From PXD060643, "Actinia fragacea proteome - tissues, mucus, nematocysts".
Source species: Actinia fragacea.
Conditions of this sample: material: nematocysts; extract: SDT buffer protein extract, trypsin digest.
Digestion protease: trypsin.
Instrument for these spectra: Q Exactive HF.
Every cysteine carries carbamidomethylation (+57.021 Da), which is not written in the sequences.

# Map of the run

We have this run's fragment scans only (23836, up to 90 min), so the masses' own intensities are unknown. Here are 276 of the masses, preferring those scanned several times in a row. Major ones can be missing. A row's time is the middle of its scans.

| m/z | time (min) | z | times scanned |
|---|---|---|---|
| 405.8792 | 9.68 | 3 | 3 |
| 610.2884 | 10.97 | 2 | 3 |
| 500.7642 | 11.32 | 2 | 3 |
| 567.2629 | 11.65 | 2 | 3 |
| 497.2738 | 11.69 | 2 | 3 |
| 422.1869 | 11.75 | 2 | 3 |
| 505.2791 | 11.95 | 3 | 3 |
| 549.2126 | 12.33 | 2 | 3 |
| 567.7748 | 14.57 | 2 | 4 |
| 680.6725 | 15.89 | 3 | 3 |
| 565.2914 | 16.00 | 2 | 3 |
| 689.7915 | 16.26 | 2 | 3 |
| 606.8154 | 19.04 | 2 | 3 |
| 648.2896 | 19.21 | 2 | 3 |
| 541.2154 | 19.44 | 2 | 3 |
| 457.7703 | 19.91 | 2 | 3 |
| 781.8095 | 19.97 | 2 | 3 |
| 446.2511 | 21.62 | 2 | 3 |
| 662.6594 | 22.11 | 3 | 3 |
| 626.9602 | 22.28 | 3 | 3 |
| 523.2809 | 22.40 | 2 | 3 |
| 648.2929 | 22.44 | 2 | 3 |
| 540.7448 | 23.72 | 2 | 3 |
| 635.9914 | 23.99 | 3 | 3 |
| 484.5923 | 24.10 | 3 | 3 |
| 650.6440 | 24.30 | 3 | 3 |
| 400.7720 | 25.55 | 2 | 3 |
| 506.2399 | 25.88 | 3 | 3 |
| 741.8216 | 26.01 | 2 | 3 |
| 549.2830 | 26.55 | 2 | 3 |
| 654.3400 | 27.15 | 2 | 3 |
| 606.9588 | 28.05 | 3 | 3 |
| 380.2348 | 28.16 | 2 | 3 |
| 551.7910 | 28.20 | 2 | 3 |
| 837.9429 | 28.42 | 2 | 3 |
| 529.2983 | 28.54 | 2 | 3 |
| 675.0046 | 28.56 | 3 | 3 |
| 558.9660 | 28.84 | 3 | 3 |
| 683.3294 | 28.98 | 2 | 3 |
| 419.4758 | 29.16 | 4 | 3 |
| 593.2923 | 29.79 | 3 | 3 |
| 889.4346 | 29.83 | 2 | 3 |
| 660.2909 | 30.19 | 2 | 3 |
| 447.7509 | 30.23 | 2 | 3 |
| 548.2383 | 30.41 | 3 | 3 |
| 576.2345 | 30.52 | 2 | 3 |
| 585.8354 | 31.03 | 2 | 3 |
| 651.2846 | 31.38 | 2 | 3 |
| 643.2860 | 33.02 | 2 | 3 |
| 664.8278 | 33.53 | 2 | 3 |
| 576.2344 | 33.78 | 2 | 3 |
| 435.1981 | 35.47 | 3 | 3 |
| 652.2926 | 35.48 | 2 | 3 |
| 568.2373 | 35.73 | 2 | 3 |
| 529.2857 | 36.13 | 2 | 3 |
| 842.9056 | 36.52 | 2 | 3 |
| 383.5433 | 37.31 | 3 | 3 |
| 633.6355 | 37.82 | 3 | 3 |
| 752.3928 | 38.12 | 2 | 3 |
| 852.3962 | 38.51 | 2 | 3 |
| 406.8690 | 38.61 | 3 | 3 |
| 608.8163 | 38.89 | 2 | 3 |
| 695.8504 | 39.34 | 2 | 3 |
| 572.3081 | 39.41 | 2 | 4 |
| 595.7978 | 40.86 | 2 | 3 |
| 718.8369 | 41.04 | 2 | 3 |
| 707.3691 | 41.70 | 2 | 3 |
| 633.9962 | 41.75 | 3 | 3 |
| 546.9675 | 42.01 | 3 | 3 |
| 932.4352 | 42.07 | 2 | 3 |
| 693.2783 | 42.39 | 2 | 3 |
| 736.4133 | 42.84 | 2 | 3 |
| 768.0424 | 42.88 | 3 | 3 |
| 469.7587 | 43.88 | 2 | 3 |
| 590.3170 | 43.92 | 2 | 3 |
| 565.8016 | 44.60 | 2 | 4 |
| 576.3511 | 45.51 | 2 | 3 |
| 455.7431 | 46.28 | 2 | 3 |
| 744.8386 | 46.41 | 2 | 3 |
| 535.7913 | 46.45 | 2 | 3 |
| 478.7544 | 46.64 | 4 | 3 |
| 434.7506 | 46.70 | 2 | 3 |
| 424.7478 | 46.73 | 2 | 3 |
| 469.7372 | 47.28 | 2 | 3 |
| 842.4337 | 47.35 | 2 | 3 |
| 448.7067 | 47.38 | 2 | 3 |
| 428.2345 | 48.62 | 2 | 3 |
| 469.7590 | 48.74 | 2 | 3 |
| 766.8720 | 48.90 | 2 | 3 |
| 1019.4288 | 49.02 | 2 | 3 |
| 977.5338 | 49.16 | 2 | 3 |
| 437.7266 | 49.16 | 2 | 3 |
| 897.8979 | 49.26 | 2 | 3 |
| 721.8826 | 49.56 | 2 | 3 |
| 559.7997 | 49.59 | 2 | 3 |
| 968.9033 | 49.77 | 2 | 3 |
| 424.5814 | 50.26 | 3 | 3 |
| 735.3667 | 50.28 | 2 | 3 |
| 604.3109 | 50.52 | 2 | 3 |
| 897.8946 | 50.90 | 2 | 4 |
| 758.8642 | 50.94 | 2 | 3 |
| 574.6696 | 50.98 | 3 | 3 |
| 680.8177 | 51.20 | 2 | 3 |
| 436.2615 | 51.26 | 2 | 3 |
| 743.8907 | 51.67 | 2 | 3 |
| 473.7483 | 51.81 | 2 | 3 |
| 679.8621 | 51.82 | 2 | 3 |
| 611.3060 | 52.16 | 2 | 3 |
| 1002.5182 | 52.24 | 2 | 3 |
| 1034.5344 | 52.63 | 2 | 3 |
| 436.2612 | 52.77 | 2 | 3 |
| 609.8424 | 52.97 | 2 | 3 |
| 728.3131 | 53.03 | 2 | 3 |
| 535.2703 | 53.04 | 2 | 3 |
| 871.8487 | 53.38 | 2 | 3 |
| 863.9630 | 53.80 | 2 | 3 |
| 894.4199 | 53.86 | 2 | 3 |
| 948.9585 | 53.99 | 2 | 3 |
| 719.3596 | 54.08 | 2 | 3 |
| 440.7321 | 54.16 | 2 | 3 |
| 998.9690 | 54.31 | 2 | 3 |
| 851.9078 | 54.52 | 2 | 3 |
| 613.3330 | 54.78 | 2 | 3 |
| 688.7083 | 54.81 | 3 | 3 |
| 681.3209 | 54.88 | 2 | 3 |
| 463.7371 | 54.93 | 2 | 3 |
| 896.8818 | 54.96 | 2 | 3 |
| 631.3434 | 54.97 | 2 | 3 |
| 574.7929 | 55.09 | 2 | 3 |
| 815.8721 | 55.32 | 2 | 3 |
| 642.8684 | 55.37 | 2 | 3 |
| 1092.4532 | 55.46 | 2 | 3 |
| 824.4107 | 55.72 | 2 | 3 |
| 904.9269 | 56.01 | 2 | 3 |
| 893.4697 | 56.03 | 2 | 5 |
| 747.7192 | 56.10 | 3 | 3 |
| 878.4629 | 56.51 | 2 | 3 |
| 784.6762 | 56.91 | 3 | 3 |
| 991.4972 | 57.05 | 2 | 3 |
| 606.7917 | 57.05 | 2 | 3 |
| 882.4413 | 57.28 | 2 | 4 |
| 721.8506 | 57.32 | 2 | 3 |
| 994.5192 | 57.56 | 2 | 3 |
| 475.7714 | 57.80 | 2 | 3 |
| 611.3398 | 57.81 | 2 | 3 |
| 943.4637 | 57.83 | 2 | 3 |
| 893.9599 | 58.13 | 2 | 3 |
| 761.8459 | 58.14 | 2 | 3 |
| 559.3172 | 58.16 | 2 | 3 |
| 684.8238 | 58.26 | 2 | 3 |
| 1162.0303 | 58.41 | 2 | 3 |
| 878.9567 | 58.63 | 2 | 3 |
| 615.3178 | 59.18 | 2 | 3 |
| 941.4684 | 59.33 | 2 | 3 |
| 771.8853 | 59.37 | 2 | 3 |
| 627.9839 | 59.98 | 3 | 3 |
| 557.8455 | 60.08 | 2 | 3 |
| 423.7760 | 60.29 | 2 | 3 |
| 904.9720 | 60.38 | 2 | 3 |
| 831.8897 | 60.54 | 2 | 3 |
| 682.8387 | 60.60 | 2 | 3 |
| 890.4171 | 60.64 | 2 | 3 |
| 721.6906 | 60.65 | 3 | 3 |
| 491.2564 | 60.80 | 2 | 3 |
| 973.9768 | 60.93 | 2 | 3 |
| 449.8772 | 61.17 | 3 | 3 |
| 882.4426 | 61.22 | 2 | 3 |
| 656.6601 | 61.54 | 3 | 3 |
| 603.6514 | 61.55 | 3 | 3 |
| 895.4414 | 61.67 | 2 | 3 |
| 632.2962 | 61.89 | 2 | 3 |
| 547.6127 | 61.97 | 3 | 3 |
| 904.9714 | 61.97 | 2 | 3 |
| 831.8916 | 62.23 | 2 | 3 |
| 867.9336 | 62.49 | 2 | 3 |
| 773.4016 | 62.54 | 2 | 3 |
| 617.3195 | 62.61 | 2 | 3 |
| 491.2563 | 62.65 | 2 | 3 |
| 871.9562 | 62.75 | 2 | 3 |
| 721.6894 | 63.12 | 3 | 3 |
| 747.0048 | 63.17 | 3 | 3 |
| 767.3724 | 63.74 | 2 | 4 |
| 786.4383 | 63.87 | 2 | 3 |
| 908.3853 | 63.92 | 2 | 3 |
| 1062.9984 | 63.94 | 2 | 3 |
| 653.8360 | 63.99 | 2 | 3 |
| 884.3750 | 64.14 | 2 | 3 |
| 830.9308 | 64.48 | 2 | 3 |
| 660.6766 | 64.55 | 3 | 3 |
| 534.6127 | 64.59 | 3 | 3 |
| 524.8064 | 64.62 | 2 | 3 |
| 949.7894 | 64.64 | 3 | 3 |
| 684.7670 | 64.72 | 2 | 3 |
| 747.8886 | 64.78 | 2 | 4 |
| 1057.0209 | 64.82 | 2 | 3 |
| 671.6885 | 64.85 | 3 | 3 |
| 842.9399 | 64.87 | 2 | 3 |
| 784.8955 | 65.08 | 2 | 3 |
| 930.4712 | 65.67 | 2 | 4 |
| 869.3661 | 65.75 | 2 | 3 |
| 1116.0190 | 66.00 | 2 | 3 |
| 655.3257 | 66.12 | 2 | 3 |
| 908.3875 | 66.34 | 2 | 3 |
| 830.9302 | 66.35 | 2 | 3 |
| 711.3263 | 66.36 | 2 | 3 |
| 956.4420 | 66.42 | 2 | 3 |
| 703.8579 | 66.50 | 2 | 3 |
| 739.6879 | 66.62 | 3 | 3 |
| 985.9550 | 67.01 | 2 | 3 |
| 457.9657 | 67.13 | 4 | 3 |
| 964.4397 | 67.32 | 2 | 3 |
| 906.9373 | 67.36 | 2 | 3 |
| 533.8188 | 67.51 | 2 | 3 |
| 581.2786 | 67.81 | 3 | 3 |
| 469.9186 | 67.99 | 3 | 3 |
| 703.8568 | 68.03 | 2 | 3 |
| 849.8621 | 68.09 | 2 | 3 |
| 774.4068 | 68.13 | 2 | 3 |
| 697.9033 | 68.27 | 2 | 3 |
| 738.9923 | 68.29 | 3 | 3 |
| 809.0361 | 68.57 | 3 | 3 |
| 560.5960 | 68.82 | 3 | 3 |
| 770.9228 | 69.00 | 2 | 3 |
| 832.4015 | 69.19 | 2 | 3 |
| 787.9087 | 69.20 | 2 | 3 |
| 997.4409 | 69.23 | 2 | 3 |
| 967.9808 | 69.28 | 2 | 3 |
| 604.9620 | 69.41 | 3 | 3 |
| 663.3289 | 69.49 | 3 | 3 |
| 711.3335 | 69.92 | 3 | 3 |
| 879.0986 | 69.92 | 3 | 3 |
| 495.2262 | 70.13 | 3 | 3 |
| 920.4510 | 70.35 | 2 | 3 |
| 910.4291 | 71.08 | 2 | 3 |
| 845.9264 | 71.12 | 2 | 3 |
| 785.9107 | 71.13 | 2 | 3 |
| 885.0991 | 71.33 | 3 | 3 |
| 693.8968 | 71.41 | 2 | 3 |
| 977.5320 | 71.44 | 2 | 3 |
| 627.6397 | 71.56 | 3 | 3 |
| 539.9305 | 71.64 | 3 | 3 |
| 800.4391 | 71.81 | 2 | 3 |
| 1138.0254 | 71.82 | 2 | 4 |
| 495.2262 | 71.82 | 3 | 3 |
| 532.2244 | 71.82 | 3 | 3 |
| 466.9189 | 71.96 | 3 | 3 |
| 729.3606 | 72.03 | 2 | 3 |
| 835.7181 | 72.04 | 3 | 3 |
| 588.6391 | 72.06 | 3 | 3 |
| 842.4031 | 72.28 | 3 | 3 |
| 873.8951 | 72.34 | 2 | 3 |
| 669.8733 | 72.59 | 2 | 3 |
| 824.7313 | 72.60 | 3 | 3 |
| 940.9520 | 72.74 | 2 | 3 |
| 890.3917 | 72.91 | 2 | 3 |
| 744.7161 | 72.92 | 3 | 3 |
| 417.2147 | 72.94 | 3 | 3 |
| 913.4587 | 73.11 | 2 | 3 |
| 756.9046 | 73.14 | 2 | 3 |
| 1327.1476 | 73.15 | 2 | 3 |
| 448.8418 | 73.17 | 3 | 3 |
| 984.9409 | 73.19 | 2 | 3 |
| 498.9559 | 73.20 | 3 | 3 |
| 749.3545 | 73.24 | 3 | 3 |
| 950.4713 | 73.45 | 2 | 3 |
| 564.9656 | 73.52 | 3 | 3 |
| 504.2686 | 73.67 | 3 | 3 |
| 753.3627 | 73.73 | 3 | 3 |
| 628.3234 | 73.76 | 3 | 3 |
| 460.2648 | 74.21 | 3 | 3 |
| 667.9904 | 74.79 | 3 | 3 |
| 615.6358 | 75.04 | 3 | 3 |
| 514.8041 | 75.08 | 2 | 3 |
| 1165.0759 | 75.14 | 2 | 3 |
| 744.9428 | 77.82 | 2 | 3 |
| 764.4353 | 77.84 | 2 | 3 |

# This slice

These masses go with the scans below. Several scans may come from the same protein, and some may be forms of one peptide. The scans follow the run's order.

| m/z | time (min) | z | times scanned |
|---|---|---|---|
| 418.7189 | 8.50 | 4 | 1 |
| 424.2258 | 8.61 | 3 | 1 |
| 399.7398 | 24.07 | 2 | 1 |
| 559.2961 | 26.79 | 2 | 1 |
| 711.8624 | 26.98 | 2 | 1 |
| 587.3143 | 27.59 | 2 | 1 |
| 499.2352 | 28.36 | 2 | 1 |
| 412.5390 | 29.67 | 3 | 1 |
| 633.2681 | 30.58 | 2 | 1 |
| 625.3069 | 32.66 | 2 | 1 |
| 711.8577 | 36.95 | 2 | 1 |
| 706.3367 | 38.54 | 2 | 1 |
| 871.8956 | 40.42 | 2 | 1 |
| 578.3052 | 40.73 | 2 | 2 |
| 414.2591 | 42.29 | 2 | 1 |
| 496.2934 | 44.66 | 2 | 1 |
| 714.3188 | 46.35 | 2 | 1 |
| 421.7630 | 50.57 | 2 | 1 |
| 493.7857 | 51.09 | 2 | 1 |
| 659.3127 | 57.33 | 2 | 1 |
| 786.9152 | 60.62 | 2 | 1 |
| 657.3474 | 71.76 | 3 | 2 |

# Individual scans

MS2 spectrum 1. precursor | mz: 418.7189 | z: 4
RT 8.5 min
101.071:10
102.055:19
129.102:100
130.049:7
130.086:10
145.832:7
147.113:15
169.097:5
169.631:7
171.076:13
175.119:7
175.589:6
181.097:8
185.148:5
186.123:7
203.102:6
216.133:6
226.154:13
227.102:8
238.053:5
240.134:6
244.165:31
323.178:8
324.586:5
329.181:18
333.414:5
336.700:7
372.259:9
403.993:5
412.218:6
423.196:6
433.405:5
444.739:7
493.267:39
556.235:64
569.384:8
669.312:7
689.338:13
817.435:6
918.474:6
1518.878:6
Possible identities:
#1 ESGKGDLPAKDSDKPK (0.90)
From: High mobility group protein B1-like isoform X1 (LOC116287348, A0A6P8HBL0, Actinia tenebrosa)
Fragment ions: 147.113 (y1), 244.165 (y2), 372.259 (y3), 689.338 (y6), 817.435 (y7), 444.739 (y8^2+), 493.267 (y9^2+), 329.181 (y9^3+), 129.102 (y1-H2O), 130.086 (y1-NH3), 226.154 (y2-H2O), 556.235 (b6-H2O), 669.312 (b7-H2O), 102.055 (a1), 169.097 (PA internal), 186.123 (GK internal), 412.218 (PAKD internal)

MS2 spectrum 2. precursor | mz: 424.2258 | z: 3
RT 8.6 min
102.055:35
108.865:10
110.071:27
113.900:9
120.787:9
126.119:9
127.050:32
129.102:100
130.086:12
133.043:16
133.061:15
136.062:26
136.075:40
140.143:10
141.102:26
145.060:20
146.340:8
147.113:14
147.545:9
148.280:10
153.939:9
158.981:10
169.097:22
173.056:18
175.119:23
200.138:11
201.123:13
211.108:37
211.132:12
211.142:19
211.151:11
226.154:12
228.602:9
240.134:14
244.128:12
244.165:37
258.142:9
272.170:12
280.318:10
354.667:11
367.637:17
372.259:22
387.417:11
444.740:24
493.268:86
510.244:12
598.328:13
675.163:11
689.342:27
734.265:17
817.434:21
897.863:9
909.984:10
Against scan 1, this peptide measures about 401.19 Da lighter. The peaks in common include that scan's y1, y2, y3, y6, y7, y8^2+ and y9^2+.
Possible identities:
#1 GDLPAKDSDKPK (0.99)
From: High mobility group protein B1-like isoform X1 (LOC116287348, A0A6P8HBL0, Actinia tenebrosa)
Fragment ions: 147.113 (y1), 244.165 (y2), 372.259 (y3), 689.342 (y6), 817.434 (y7), 444.740 (y8^2+), 493.268 (y9^2+), 173.056 (b2), 129.102 (y1-H2O), 130.086 (y1-NH3), 226.154 (y2-H2O), 145.060 (a2), 258.142 (a3)

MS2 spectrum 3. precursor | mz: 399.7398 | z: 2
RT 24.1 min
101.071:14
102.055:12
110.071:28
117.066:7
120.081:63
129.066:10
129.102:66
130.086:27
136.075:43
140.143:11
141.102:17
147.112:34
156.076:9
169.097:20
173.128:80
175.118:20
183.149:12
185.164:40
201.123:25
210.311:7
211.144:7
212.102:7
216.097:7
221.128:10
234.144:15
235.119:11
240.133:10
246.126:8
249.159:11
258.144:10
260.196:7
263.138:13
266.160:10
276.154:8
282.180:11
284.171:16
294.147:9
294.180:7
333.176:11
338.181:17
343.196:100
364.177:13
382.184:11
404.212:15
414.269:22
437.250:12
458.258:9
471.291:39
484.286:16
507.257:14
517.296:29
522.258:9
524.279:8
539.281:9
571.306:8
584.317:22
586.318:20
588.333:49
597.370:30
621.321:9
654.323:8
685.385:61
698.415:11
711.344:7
Possible identities:
#1 IPALAGEK (0.99)
From: High mobility group protein B1-like isoform X1 (LOC116287348, A0A6P8HBL0, Actinia tenebrosa)
Fragment ions: 147.112 (y1), 276.154 (y2), 333.176 (y3), 404.212 (y4), 517.296 (y5), 588.333 (y6), 685.385 (y7), 343.196 (y7^2+), 211.144 (b2), 282.180 (b3), 129.102 (y1-H2O), 130.086 (y1-NH3), 258.144 (y2-H2O), 571.306 (y6-NH3), 183.149 (a2), 539.281 (PALAGE internal), 102.055 (imm(E))

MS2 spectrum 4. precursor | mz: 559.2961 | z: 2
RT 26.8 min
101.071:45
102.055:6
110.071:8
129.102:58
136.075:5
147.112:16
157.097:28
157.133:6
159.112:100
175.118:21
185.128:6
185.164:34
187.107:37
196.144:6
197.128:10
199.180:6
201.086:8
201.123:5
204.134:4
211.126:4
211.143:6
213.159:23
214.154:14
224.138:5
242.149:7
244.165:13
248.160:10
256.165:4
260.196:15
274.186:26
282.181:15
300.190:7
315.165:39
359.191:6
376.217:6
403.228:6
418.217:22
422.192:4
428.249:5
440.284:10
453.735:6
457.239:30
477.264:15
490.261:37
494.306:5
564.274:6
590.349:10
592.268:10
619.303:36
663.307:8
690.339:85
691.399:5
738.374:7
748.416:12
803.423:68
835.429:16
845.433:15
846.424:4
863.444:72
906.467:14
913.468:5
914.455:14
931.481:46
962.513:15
Possible identities:
#1 SVQLAESEVR (0.99)
From: a variant or close relative of Serine/threonine-protein phosphatase (LOC116287876, A0A6P8HCM8, Actinia tenebrosa)
Fragment ions: 175.118 (y1), 274.186 (y2), 403.228 (y3), 490.261 (y4), 619.303 (y5), 690.339 (y6), 803.423 (y7), 931.481 (y8), 187.107 (b2), 315.165 (b3), 428.249 (b4), 913.468 (y8-H2O), 914.455 (y8-NH3), 457.239 (y8-H2O^2+), 159.112 (a2), 157.133 (LA-CO internal), 185.128 (LA internal), 201.086 (AE internal), 214.154 (QL-CO internal), 242.149 (QL internal), 101.071 (imm(Q)), 102.055 (imm(E))

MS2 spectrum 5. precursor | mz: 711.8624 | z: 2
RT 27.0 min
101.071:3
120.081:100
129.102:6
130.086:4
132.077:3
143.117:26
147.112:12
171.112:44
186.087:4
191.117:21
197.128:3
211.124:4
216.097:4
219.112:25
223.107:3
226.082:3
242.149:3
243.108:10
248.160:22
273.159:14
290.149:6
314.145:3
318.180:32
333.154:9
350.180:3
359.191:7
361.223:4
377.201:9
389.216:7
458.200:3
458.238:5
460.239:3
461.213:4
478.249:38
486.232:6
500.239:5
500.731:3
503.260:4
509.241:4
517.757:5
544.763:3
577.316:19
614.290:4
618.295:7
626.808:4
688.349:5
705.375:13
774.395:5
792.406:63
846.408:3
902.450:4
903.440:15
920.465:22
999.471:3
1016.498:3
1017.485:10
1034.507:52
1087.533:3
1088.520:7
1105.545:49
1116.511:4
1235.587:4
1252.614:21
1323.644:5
Possible identities: not identified

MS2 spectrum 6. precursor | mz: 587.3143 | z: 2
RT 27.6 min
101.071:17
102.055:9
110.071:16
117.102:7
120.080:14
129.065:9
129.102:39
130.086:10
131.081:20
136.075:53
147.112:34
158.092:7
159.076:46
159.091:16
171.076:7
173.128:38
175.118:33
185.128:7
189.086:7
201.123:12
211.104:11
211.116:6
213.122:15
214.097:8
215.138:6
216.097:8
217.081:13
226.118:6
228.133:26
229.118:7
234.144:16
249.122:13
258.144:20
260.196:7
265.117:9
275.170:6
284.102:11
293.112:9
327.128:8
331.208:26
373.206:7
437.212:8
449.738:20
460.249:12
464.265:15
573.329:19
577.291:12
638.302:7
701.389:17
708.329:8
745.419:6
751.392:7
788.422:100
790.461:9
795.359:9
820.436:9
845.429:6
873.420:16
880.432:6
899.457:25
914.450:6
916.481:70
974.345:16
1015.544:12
Possible identities:
#1 SAVQSQLEGVR (0.99)
From: Exocyst complex component 3-like (LOC116305370, A0A6P8IVJ4, Actinia tenebrosa)
Fragment ions: 175.118 (y1), 331.208 (y3), 460.249 (y4), 573.329 (y5), 701.389 (y6), 788.422 (y7), 916.481 (y8), 1015.544 (y9), 159.076 (b2), 258.144 (b3), 158.092 (y1-NH3), 899.457 (y8-NH3), 449.738 (y8-H2O^2+), 131.081 (a2), 216.097 (QS internal), 228.133 (VQ internal), 101.071 (imm(Q)), 102.055 (imm(E))

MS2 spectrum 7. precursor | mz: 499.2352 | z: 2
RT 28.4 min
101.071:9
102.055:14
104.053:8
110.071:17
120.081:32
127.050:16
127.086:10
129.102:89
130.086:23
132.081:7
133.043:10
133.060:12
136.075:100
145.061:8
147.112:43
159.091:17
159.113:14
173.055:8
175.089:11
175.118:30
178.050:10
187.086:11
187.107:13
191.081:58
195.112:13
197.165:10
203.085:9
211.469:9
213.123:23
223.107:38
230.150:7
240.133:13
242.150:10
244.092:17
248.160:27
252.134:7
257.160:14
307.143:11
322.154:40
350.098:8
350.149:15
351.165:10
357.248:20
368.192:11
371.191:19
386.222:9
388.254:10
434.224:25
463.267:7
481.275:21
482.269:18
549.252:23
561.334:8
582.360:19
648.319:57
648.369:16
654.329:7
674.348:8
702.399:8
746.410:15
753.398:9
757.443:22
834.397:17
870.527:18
Possible identities:
#1 YWVDGETK (0.99)
From: Katanin p80 WD40 repeat-containing subunit B1 (LOC116297403, A0A6P8HYM9, Actinia tenebrosa)
Fragment ions: 147.112 (y1), 248.160 (y2), 434.224 (y4), 549.252 (y5), 648.319 (y6), 834.397 (y7), 350.149 (b2), 129.102 (y1-H2O), 130.086 (y1-NH3), 230.150 (y2-H2O), 322.154 (a2), 102.055 (imm(E)), 136.075 (imm(Y)), 159.091 (imm(W))

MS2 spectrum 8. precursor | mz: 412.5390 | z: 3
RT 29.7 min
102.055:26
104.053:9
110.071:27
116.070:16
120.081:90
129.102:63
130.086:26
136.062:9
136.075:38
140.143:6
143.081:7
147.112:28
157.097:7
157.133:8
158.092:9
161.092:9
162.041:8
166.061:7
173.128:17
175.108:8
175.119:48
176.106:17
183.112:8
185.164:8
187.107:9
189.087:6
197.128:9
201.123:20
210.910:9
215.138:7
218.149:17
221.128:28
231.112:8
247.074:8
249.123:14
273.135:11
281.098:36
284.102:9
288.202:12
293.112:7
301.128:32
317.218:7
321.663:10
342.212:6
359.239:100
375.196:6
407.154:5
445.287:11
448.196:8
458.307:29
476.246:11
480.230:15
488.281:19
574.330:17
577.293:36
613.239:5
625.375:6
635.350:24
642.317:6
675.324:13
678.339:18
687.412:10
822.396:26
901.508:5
Possible identities:
#1 LYHFGGDEVAK (0.99)
From: beta-N-acetylhexosaminidase (LOC116300354, A0A6P8IC66, Actinia tenebrosa)
Fragment ions: 147.112 (y1), 218.149 (y2), 317.218 (y3), 822.396 (y8), 480.230 (y9^2+), 675.324 (b6), 129.102 (y1-H2O), 130.086 (y1-NH3), 201.123 (y2-NH3), 448.196 (YHF internal), 102.055 (imm(E)), 110.071 (imm(H)), 120.081 (imm(F)), 136.075 (imm(Y))

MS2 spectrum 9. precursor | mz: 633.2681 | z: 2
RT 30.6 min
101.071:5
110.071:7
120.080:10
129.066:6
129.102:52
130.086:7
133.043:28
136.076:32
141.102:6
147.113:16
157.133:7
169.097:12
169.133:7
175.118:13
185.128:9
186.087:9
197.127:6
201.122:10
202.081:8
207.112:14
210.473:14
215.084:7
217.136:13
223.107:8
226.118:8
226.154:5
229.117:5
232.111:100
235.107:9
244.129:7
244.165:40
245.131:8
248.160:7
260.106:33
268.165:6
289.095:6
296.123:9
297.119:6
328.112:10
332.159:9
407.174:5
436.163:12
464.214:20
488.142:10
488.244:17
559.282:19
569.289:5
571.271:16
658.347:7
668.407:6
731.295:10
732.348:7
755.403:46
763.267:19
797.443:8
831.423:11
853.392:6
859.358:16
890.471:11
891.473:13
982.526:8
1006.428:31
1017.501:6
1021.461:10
Possible identities:
#1 CVFGACPDDPK (0.99)
From: Neurogenic locus notch homolog protein 1-like (LOC116300379, A0A6P8IF13, Actinia tenebrosa)
Fragment ions: 147.113 (y1), 244.165 (y2), 571.271 (y5), 731.295 (y6), 859.358 (y8), 1006.428 (y9), 260.106 (b2), 407.174 (b3), 129.102 (y1-H2O), 130.086 (y1-NH3), 226.154 (y2-H2O), 133.043 (a1), 232.111 (a2), 289.095 (GAC internal), 328.112 (PDD internal), 436.163 (FGAC internal), 488.142 (CPDD internal), 120.080 (imm(F))

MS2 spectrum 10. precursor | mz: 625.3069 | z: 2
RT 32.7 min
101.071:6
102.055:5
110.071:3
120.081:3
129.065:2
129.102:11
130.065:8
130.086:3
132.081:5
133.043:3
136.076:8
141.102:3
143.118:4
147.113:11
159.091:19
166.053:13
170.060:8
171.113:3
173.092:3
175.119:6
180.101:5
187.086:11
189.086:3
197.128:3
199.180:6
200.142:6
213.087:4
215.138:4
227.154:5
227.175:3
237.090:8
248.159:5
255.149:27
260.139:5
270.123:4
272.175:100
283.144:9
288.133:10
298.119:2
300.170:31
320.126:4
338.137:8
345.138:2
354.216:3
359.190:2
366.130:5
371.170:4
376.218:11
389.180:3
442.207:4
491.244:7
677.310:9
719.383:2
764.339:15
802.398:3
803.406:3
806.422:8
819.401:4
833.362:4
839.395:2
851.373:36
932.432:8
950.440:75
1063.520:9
Possible identities:
#1 WIVSSGEDGTAK (0.99)
From: Katanin p80 WD40 repeat-containing subunit B1 (LOC116297403, A0A6P8HYM9, Actinia tenebrosa)
Fragment ions: 147.113 (y1), 376.218 (y4), 491.244 (y5), 677.310 (y7), 764.339 (y8), 851.373 (y9), 950.440 (y10), 1063.520 (y11), 300.170 (b2), 129.102 (y1-H2O), 130.086 (y1-NH3), 359.190 (y4-NH3), 833.362 (y9-H2O), 932.432 (y10-H2O), 272.175 (a2), 173.092 (TA internal), 345.138 (DGTA internal), 102.055 (imm(E)), 159.091 (imm(W))

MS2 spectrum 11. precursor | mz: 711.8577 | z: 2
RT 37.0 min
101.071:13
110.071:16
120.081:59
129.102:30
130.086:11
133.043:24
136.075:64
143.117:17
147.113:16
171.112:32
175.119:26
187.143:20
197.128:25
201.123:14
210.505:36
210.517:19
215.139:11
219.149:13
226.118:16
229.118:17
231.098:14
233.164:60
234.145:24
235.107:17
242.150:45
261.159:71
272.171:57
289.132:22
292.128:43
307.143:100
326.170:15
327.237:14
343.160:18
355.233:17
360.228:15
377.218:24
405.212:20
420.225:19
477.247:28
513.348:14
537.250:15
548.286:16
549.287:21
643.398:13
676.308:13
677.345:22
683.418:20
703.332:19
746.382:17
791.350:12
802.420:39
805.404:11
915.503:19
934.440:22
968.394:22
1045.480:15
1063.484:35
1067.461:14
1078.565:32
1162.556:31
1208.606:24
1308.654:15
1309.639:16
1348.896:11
Possible identities:
#1 LFVEEQQSDISK (0.99)
From: Calcium-dependent secretion activator 1-like isoform X1 (LOC116305440, A0A6P8IZ28, Actinia tenebrosa)
Fragment ions: 147.113 (y1), 234.145 (y2), 549.287 (y5), 677.345 (y6), 805.404 (y7), 934.440 (y8), 1063.484 (y9), 1162.556 (y10), 261.159 (b2), 360.228 (b3), 129.102 (y1-H2O), 130.086 (y1-NH3), 1045.480 (y9-H2O), 233.164 (a2), 101.071 (imm(Q)), 120.081 (imm(F))

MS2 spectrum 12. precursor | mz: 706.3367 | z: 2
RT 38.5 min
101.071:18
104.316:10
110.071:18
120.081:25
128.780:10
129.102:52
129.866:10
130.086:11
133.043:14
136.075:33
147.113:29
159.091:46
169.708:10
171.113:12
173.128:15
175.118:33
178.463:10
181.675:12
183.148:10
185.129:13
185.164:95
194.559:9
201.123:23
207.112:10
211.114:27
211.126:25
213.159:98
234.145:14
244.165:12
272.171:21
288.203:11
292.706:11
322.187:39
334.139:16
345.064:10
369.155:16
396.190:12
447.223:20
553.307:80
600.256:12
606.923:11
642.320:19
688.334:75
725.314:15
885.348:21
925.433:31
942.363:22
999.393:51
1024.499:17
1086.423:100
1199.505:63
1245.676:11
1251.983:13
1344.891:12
Possible identities:
#1 LVLSGGCSSNDFR (0.99)
From: Calcium-dependent secretion activator 1-like isoform X1 (LOC116305440, A0A6P8IZ28, Actinia tenebrosa)
Fragment ions: 175.118 (y1), 322.187 (y2), 725.314 (y6), 885.348 (y7), 942.363 (y8), 999.393 (y9), 1086.423 (y10), 1199.505 (y11), 600.256 (y11^2+), 213.159 (b2), 185.164 (a2), 173.128 (LS-CO internal), 201.123 (LS internal), 120.081 (imm(F)), 133.043 (imm(C(cam)))

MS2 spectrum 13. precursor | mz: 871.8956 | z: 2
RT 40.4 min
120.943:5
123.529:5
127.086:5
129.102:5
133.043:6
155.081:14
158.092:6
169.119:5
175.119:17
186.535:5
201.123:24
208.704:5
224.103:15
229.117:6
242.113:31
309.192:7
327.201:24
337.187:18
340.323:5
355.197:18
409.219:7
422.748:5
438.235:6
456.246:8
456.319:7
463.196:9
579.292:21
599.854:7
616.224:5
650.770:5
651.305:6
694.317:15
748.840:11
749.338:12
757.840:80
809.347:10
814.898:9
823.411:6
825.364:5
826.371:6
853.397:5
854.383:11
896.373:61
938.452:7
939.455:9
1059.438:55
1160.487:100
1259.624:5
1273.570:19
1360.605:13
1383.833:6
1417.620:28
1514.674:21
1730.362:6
Possible identities:
#1 VEPGSITYSDDTAMTR (0.99)
From: ADP-ribosylhydrolase ARH3 (LOC116292021, A0A6P8HFC8, Actinia tenebrosa)
Fragment ions: 175.119 (y1), 579.292 (y5), 694.317 (y6), 809.347 (y7), 896.373 (y8), 1059.438 (y9), 1160.487 (y10), 1273.570 (y11), 1360.605 (y12), 1417.620 (y13), 1514.674 (y14), 757.840 (y14^2+), 229.117 (b2), 158.092 (y1-NH3), 748.840 (y14-H2O^2+), 201.123 (a2), 127.086 (PG-CO internal), 155.081 (PG internal), 224.103 (PGS-H2O internal), 242.113 (PGS internal), 355.197 (PGSI internal), 456.246 (PGSIT internal), 749.338 (y14-H2O^2+ M+1)

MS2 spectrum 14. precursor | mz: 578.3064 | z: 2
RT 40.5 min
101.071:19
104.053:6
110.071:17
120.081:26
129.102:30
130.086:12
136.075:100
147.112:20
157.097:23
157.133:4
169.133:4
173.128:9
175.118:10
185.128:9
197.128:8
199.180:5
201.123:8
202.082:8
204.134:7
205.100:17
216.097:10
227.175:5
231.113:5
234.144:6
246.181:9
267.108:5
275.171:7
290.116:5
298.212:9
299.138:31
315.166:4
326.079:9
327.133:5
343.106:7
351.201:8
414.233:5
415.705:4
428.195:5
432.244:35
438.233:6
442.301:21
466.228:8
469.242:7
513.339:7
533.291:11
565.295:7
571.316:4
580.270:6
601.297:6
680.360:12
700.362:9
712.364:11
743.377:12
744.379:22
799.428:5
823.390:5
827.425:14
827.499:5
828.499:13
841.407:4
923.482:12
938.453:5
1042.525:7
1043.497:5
Possible identities:
#1 ISQFFTPTSK (0.99)
From: High mobility group protein B1-like isoform X1 (LOC116287348, A0A6P8HBL0, Actinia tenebrosa)
Fragment ions: 147.112 (y1), 234.144 (y2), 432.244 (y4), 533.291 (y5), 680.360 (y6), 827.425 (y7), 1042.525 (y9), 201.123 (b2), 129.102 (y1-H2O), 130.086 (y1-NH3), 414.233 (y4-H2O), 938.453 (y8-NH3), 469.242 (y8-H2O^2+), 173.128 (a2), 101.071 (imm(Q)), 120.081 (imm(F))

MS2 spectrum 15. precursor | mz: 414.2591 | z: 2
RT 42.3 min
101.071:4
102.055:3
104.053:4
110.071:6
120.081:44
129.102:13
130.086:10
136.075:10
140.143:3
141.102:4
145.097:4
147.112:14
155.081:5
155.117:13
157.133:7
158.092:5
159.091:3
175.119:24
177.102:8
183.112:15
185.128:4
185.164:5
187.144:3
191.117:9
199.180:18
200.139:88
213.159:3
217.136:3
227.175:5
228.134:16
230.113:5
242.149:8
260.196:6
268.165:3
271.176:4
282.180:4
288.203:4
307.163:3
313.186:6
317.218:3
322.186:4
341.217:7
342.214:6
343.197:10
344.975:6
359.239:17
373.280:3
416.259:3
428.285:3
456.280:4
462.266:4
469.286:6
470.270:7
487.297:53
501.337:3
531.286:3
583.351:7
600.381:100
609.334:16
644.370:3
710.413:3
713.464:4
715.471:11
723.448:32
Possible identities:
#1 NLLQAIR (0.95)
From: 26S proteasome regulatory subunit RPN3 (LOC116304446, A0A6P8IS90, Actinia tenebrosa)
Fragment ions: 175.119 (y1), 288.203 (y2), 359.239 (y3), 487.297 (y4), 600.381 (y5), 713.464 (y6), 228.134 (b2), 341.217 (b3), 158.092 (y1-NH3), 271.176 (y2-NH3), 342.214 (y3-NH3), 469.286 (y4-H2O), 470.270 (y4-NH3), 583.351 (y5-NH3), 200.139 (a2), 157.133 (AI-CO internal), 185.128 (AI internal), 199.180 (LL-CO internal), 227.175 (LL internal), 242.149 (LQ internal), 313.186 (LQA internal), 101.071 (imm(Q))

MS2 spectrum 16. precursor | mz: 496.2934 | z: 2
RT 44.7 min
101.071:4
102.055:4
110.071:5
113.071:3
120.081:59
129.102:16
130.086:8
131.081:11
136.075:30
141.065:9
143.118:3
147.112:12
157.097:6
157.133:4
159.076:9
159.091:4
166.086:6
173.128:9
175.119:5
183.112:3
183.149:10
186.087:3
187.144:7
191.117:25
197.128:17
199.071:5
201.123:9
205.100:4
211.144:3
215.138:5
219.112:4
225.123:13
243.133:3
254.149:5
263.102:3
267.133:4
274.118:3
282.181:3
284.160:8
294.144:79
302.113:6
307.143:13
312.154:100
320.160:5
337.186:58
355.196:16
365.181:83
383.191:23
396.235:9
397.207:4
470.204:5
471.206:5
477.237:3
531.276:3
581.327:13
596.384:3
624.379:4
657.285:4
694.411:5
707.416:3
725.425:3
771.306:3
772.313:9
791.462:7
Possible identities:
#1 ISPIALYSK (0.90)
From: ADP-ribosylhydrolase ARH3 (LOC116292021, A0A6P8HFC8, Actinia tenebrosa)
Fragment ions: 147.112 (y1), 397.207 (y3), 581.327 (y5), 694.411 (y6), 791.462 (y7), 396.235 (y7^2+), 201.123 (b2), 129.102 (y1-H2O), 130.086 (y1-NH3), 183.112 (b2-H2O), 173.128 (a2), 136.075 (imm(Y))

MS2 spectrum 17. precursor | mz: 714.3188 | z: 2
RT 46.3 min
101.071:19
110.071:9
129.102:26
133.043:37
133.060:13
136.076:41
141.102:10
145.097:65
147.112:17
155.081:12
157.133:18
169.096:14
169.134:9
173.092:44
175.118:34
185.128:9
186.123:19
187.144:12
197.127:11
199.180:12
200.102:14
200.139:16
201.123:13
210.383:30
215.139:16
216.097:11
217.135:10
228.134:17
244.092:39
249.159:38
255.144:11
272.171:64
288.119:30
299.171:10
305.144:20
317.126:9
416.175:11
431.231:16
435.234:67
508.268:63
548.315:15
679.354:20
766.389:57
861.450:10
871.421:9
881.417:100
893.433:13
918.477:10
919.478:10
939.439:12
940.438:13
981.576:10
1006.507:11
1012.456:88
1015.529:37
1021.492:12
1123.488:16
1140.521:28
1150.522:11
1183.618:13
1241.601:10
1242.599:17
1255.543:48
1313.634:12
Possible identities:
#1 TADQMDSMIYPR (0.99)
From: beta-N-acetylhexosaminidase (LOC116300354, A0A6P8IC66, Actinia tenebrosa)
Fragment ions: 175.118 (y1), 272.171 (y2), 435.234 (y3), 548.315 (y4), 679.354 (y5), 766.389 (y6), 881.417 (y7), 1012.456 (y8), 1140.521 (y9), 1255.543 (y10), 173.092 (b2), 288.119 (b3), 416.175 (b4), 255.144 (y2-NH3), 1123.488 (y9-NH3), 155.081 (b2-H2O), 145.097 (a2), 216.097 (DQ-CO internal), 244.092 (DQ internal), 101.071 (imm(Q)), 136.076 (imm(Y))

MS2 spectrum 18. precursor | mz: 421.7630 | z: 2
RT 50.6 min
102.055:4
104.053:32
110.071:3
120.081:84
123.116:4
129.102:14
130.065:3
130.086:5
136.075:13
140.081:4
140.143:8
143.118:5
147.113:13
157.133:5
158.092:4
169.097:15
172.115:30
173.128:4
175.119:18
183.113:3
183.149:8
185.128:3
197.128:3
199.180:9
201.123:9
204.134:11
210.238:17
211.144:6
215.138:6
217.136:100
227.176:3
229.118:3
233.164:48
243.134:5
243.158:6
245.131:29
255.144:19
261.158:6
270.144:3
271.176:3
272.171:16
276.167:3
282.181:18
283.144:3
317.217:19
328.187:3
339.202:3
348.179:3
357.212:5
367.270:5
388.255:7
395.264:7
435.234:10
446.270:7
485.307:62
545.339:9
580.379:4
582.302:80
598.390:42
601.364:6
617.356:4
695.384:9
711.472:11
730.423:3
Possible identities:
#1 MILPALGK (0.99)
From: Tetraketide alpha-pyrone reductase 1-like (LOC116286980, A0A6P8H9M2, Actinia tenebrosa)
Fragment ions: 147.113 (y1), 204.134 (y2), 317.217 (y3), 388.255 (y4), 485.307 (y5), 243.158 (y5^2+), 598.390 (y6), 711.472 (y7), 245.131 (b2), 129.102 (y1-H2O), 130.086 (y1-NH3), 217.136 (a2), 282.181 (LPA internal), 339.202 (PALG internal), 395.264 (ILPA internal), 104.053 (imm(M))

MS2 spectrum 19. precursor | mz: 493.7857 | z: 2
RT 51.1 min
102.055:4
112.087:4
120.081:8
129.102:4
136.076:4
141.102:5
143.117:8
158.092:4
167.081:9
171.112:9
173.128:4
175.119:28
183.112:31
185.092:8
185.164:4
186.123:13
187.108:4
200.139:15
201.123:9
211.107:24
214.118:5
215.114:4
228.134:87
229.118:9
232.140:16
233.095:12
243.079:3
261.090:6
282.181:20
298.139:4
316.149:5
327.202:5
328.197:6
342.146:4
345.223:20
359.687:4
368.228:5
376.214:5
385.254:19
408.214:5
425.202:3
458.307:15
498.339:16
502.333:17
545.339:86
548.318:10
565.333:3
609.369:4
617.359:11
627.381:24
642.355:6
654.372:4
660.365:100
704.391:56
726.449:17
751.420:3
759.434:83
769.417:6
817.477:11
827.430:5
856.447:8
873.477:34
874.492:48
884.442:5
Possible identities:
#1 LNVDSIIGR (0.99)
From: Serine/threonine-protein phosphatase (LOC116287876, A0A6P8HCM8, Actinia tenebrosa)
Fragment ions: 175.119 (y1), 232.140 (y2), 345.223 (y3), 458.307 (y4), 545.339 (y5), 660.365 (y6), 759.434 (y7), 873.477 (y8), 228.134 (b2), 327.202 (b3), 158.092 (y1-NH3), 215.114 (y2-NH3), 328.197 (y3-NH3), 856.447 (y8-NH3), 211.107 (b2-NH3), 425.202 (b4-NH3), 200.139 (a2), 143.117 (IG-CO internal), 171.112 (IG internal), 173.128 (SI-CO internal), 183.112 (SI-H2O internal), 186.123 (NV-CO internal), 201.123 (SI internal), 214.118 (NV internal), 298.139 (DSI-H2O internal), 316.149 (DSI internal), 112.087 (imm(R-NH3))

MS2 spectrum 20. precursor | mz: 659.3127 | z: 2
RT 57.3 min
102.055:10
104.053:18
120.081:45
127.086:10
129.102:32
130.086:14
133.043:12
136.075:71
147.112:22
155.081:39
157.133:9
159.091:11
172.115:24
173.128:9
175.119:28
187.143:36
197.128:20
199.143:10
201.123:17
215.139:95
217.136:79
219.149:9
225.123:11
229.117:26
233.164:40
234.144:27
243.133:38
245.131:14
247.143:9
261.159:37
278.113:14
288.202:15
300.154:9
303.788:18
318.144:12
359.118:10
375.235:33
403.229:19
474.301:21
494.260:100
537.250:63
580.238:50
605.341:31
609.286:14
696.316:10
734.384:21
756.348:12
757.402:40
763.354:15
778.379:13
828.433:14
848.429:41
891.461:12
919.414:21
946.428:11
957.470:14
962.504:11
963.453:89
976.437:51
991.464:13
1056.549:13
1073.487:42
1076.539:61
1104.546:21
Possible identities:
#1 MLPGYFDPYSK (0.99)
From: Procollagen galactosyltransferase 1-like isoform X1 (LOC116297696, A0A6P8I210, Actinia tenebrosa)
Fragment ions: 147.112 (y1), 234.144 (y2), 494.260 (y4), 609.286 (y5), 756.348 (y6), 919.414 (y7), 976.437 (y8), 1073.487 (y9), 537.250 (y9^2+), 245.131 (b2), 129.102 (y1-H2O), 130.086 (y1-NH3), 217.136 (a2), 318.144 (PGY internal), 580.238 (PGYFD internal), 104.053 (imm(M)), 120.081 (imm(F)), 136.075 (imm(Y))
Apparently also in the isolation window: ELLDNEMVSLR, 2+, precursor 659.84. Ions: 175.119 (y1), 243.133 (b2), 288.202 (y2), 375.235 (y3), 474.301 (y4), 605.341 (y5), 734.384 (y6), 848.429 (y7), 963.453 (y8), 1076.539 (y9)

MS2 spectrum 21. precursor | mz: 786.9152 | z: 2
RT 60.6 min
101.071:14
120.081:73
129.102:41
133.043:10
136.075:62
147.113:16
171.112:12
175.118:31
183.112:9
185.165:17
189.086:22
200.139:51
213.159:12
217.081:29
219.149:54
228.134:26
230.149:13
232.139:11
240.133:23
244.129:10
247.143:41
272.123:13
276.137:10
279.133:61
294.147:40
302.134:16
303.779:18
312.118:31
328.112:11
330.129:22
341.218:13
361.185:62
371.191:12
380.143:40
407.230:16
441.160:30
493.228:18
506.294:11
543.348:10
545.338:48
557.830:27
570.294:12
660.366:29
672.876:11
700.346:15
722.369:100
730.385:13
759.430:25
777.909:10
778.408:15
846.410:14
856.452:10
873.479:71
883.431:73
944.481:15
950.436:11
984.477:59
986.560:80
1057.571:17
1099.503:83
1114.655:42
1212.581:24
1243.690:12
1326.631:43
Relative to scan 19, the neutral mass is about 586.26 Da heavier. The peaks in common include scan 19's y1, y2, y5, y6, y7 and y8.
Possible identities:
#1 (ac)-ADTEKLNVDSIIGR (0.99)
From: Serine/threonine-protein phosphatase (LOC116287876, A0A6P8HCM8, Actinia tenebrosa)
Fragment ions: 175.118 (y1), 232.139 (y2), 545.338 (y5), 660.366 (y6), 759.430 (y7), 873.479 (y8), 986.560 (y9), 1114.655 (y10), 557.830 (y10^2+), 1243.690 (y11), 672.876 (y12^2+), 730.385 (y13^2+), 330.129 (b3), 700.346 (b6), 856.452 (y8-NH3), 312.118 (b3-H2O), 441.160 (b4-H2O), 302.134 (a3), 777.909 (p-H2O^2+), 778.408 (p-H2O^2+ M+1)

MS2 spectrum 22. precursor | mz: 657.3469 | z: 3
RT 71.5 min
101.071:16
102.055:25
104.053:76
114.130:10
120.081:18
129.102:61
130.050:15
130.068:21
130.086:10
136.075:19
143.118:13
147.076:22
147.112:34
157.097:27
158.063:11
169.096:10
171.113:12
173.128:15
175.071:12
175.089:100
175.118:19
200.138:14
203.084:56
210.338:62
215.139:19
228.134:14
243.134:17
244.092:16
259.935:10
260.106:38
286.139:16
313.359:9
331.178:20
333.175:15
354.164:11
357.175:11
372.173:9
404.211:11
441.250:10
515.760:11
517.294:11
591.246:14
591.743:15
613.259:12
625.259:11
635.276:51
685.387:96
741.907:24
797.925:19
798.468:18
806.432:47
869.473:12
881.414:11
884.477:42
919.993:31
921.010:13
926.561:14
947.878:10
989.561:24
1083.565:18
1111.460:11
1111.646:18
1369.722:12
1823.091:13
Relative to scan 3, the neutral mass is about 1171.55 Da heavier. The peaks in common include that scan's y1, y3, y4, y5 and y7.
Possible identities:
#1 MAGVELED(me)GQKIPALAGEK (0.60)
#2 MAGVELE(me)DGQKIPALAGEK (0.30)
Too few site-determining ions to place the modification firmly.
From: High mobility group protein B1-like isoform X1 (LOC116287348, A0A6P8HBL0, Actinia tenebrosa)
Fragment ions, taking the likeliest candidate: 147.112 (y1), 333.175 (y3), 404.211 (y4), 517.294 (y5), 685.387 (y7), 798.468 (y8), 926.561 (y9), 1111.646 (y11), 1369.722 (y13), 741.907 (y14^2+), 806.432 (y15^2+), 884.477 (y17^2+), 919.993 (y18^2+), 203.084 (b2), 260.106 (b3), 129.102 (y1-H2O), 130.086 (y1-NH3), 130.068 (y2-NH3^2+), 797.925 (y15-NH3^2+), 175.089 (a2), 157.097 (GV internal), 169.096 (PA internal), 215.139 (EL-CO internal), 228.134 (AGV internal), 243.134 (EL internal), 286.139 (GVE internal), 354.164 (ELE-H2O internal), 357.175 (AGVE internal), 372.173 (ELE internal), 101.071 (imm(Q)), 102.055 (imm(E)), 104.053 (imm(M))

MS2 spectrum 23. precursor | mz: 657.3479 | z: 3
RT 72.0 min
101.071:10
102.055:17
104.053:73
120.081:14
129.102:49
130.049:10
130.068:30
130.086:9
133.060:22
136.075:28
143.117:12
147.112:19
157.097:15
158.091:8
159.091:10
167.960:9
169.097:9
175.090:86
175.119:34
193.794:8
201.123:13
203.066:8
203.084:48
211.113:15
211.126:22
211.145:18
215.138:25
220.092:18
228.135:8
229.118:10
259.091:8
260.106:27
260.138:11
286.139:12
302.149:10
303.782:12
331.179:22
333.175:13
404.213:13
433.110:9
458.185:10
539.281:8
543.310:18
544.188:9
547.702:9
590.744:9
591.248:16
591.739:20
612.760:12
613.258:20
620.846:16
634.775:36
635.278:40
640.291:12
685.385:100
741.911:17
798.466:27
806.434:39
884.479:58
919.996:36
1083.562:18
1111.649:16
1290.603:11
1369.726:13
Possible identities: none found

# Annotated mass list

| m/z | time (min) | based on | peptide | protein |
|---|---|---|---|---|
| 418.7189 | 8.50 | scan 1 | ESGKGDLPAKDSDKPK | High mobility group protein B1-like isoform X1 (A0A6P8HBL0) |
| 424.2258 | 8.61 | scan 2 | GDLPAKDSDKPK | High mobility group protein B1-like isoform X1 (A0A6P8HBL0) |
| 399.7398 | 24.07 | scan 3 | IPALAGEK | High mobility group protein B1-like isoform X1 (A0A6P8HBL0) |
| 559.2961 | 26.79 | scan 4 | SVQLAESEVR | a variant or close relative of Serine/threonine-protein phosphatase (A0A6P8HCM8) |
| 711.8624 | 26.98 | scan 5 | unassigned | - |
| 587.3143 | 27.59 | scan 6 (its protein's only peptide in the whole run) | SAVQSQLEGVR | Exocyst complex component 3-like (A0A6P8IVJ4) (rests on one peptide) |
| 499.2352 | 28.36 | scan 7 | YWVDGETK | Katanin p80 WD40 repeat-containing subunit B1 (A0A6P8HYM9) |
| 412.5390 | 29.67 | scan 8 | LYHFGGDEVAK | beta-N-acetylhexosaminidase (A0A6P8IC66) |
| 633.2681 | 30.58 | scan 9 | CVFGACPDDPK | Neurogenic locus notch homolog protein 1-like (A0A6P8IF13) |
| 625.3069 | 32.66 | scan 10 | WIVSSGEDGTAK | Katanin p80 WD40 repeat-containing subunit B1 (A0A6P8HYM9) |
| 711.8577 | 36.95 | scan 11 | LFVEEQQSDISK | Calcium-dependent secretion activator 1-like isoform X1 (A0A6P8IZ28) |
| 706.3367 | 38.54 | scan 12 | LVLSGGCSSNDFR | Calcium-dependent secretion activator 1-like isoform X1 (A0A6P8IZ28) |
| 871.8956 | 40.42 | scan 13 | VEPGSITYSDDTAMTR | ADP-ribosylhydrolase ARH3 (A0A6P8HFC8) |
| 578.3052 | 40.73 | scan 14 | ISQFFTPTSK | High mobility group protein B1-like isoform X1 (A0A6P8HBL0) |
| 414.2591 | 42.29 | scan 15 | NLLQAIR | 26S proteasome regulatory subunit RPN3 (A0A6P8IS90) |
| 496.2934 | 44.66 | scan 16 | ISPIALYSK | ADP-ribosylhydrolase ARH3 (A0A6P8HFC8) |
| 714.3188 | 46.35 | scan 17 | TADQMDSMIYPR | beta-N-acetylhexosaminidase (A0A6P8IC66) |
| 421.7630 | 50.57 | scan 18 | MILPALGK | Tetraketide alpha-pyrone reductase 1-like (A0A6P8H9M2) |
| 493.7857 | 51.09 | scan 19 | LNVDSIIGR | Serine/threonine-protein phosphatase (A0A6P8HCM8) |
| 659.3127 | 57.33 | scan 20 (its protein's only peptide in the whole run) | MLPGYFDPYSK | Procollagen galactosyltransferase 1-like isoform X1 (A0A6P8I210) (rests on one peptide) |
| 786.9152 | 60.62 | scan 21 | (ac)-ADTEKLNVDSIIGR | Serine/threonine-protein phosphatase (A0A6P8HCM8) |
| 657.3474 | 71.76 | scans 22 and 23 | MAGVELED(me)GQKIPALAGEK (site uncertain) | High mobility group protein B1-like isoform X1 (A0A6P8HBL0) |

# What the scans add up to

- Scans 1, 2, 3, 14 and 22: 5 peptides of High mobility group protein B1-like isoform X1 (LOC116287348, A0A6P8HBL0, Actinia tenebrosa). These scans cover residues 11-20, 131-146 and 163-181 of its 258 residues.
- Scans 4, 19 and 21: 3 peptides of Serine/threonine-protein phosphatase (LOC116287876, A0A6P8HCM8, Actinia tenebrosa) or of its close relatives.
- Scans 7 and 10: 2 peptides of Katanin p80 WD40 repeat-containing subunit B1 (LOC116297403, A0A6P8HYM9, Actinia tenebrosa). These scans cover residues 159-170 and 539-546 of its 680 residues.
- Scans 8 and 17: 2 peptides of beta-N-acetylhexosaminidase (LOC116300354, A0A6P8IC66, Actinia tenebrosa). These scans cover residues 534-544 and 730-741 of its 892 residues.
- Scans 11 and 12: 2 peptides of Calcium-dependent secretion activator 1-like isoform X1 (LOC116305440, A0A6P8IZ28, Actinia tenebrosa). These scans cover residues 155-167 and 295-306 of its 1251 residues.
- Scans 13 and 16: 2 peptides of ADP-ribosylhydrolase ARH3 (LOC116292021, A0A6P8HFC8, Actinia tenebrosa). These scans cover residues 49-64 and 137-145 of its 332 residues.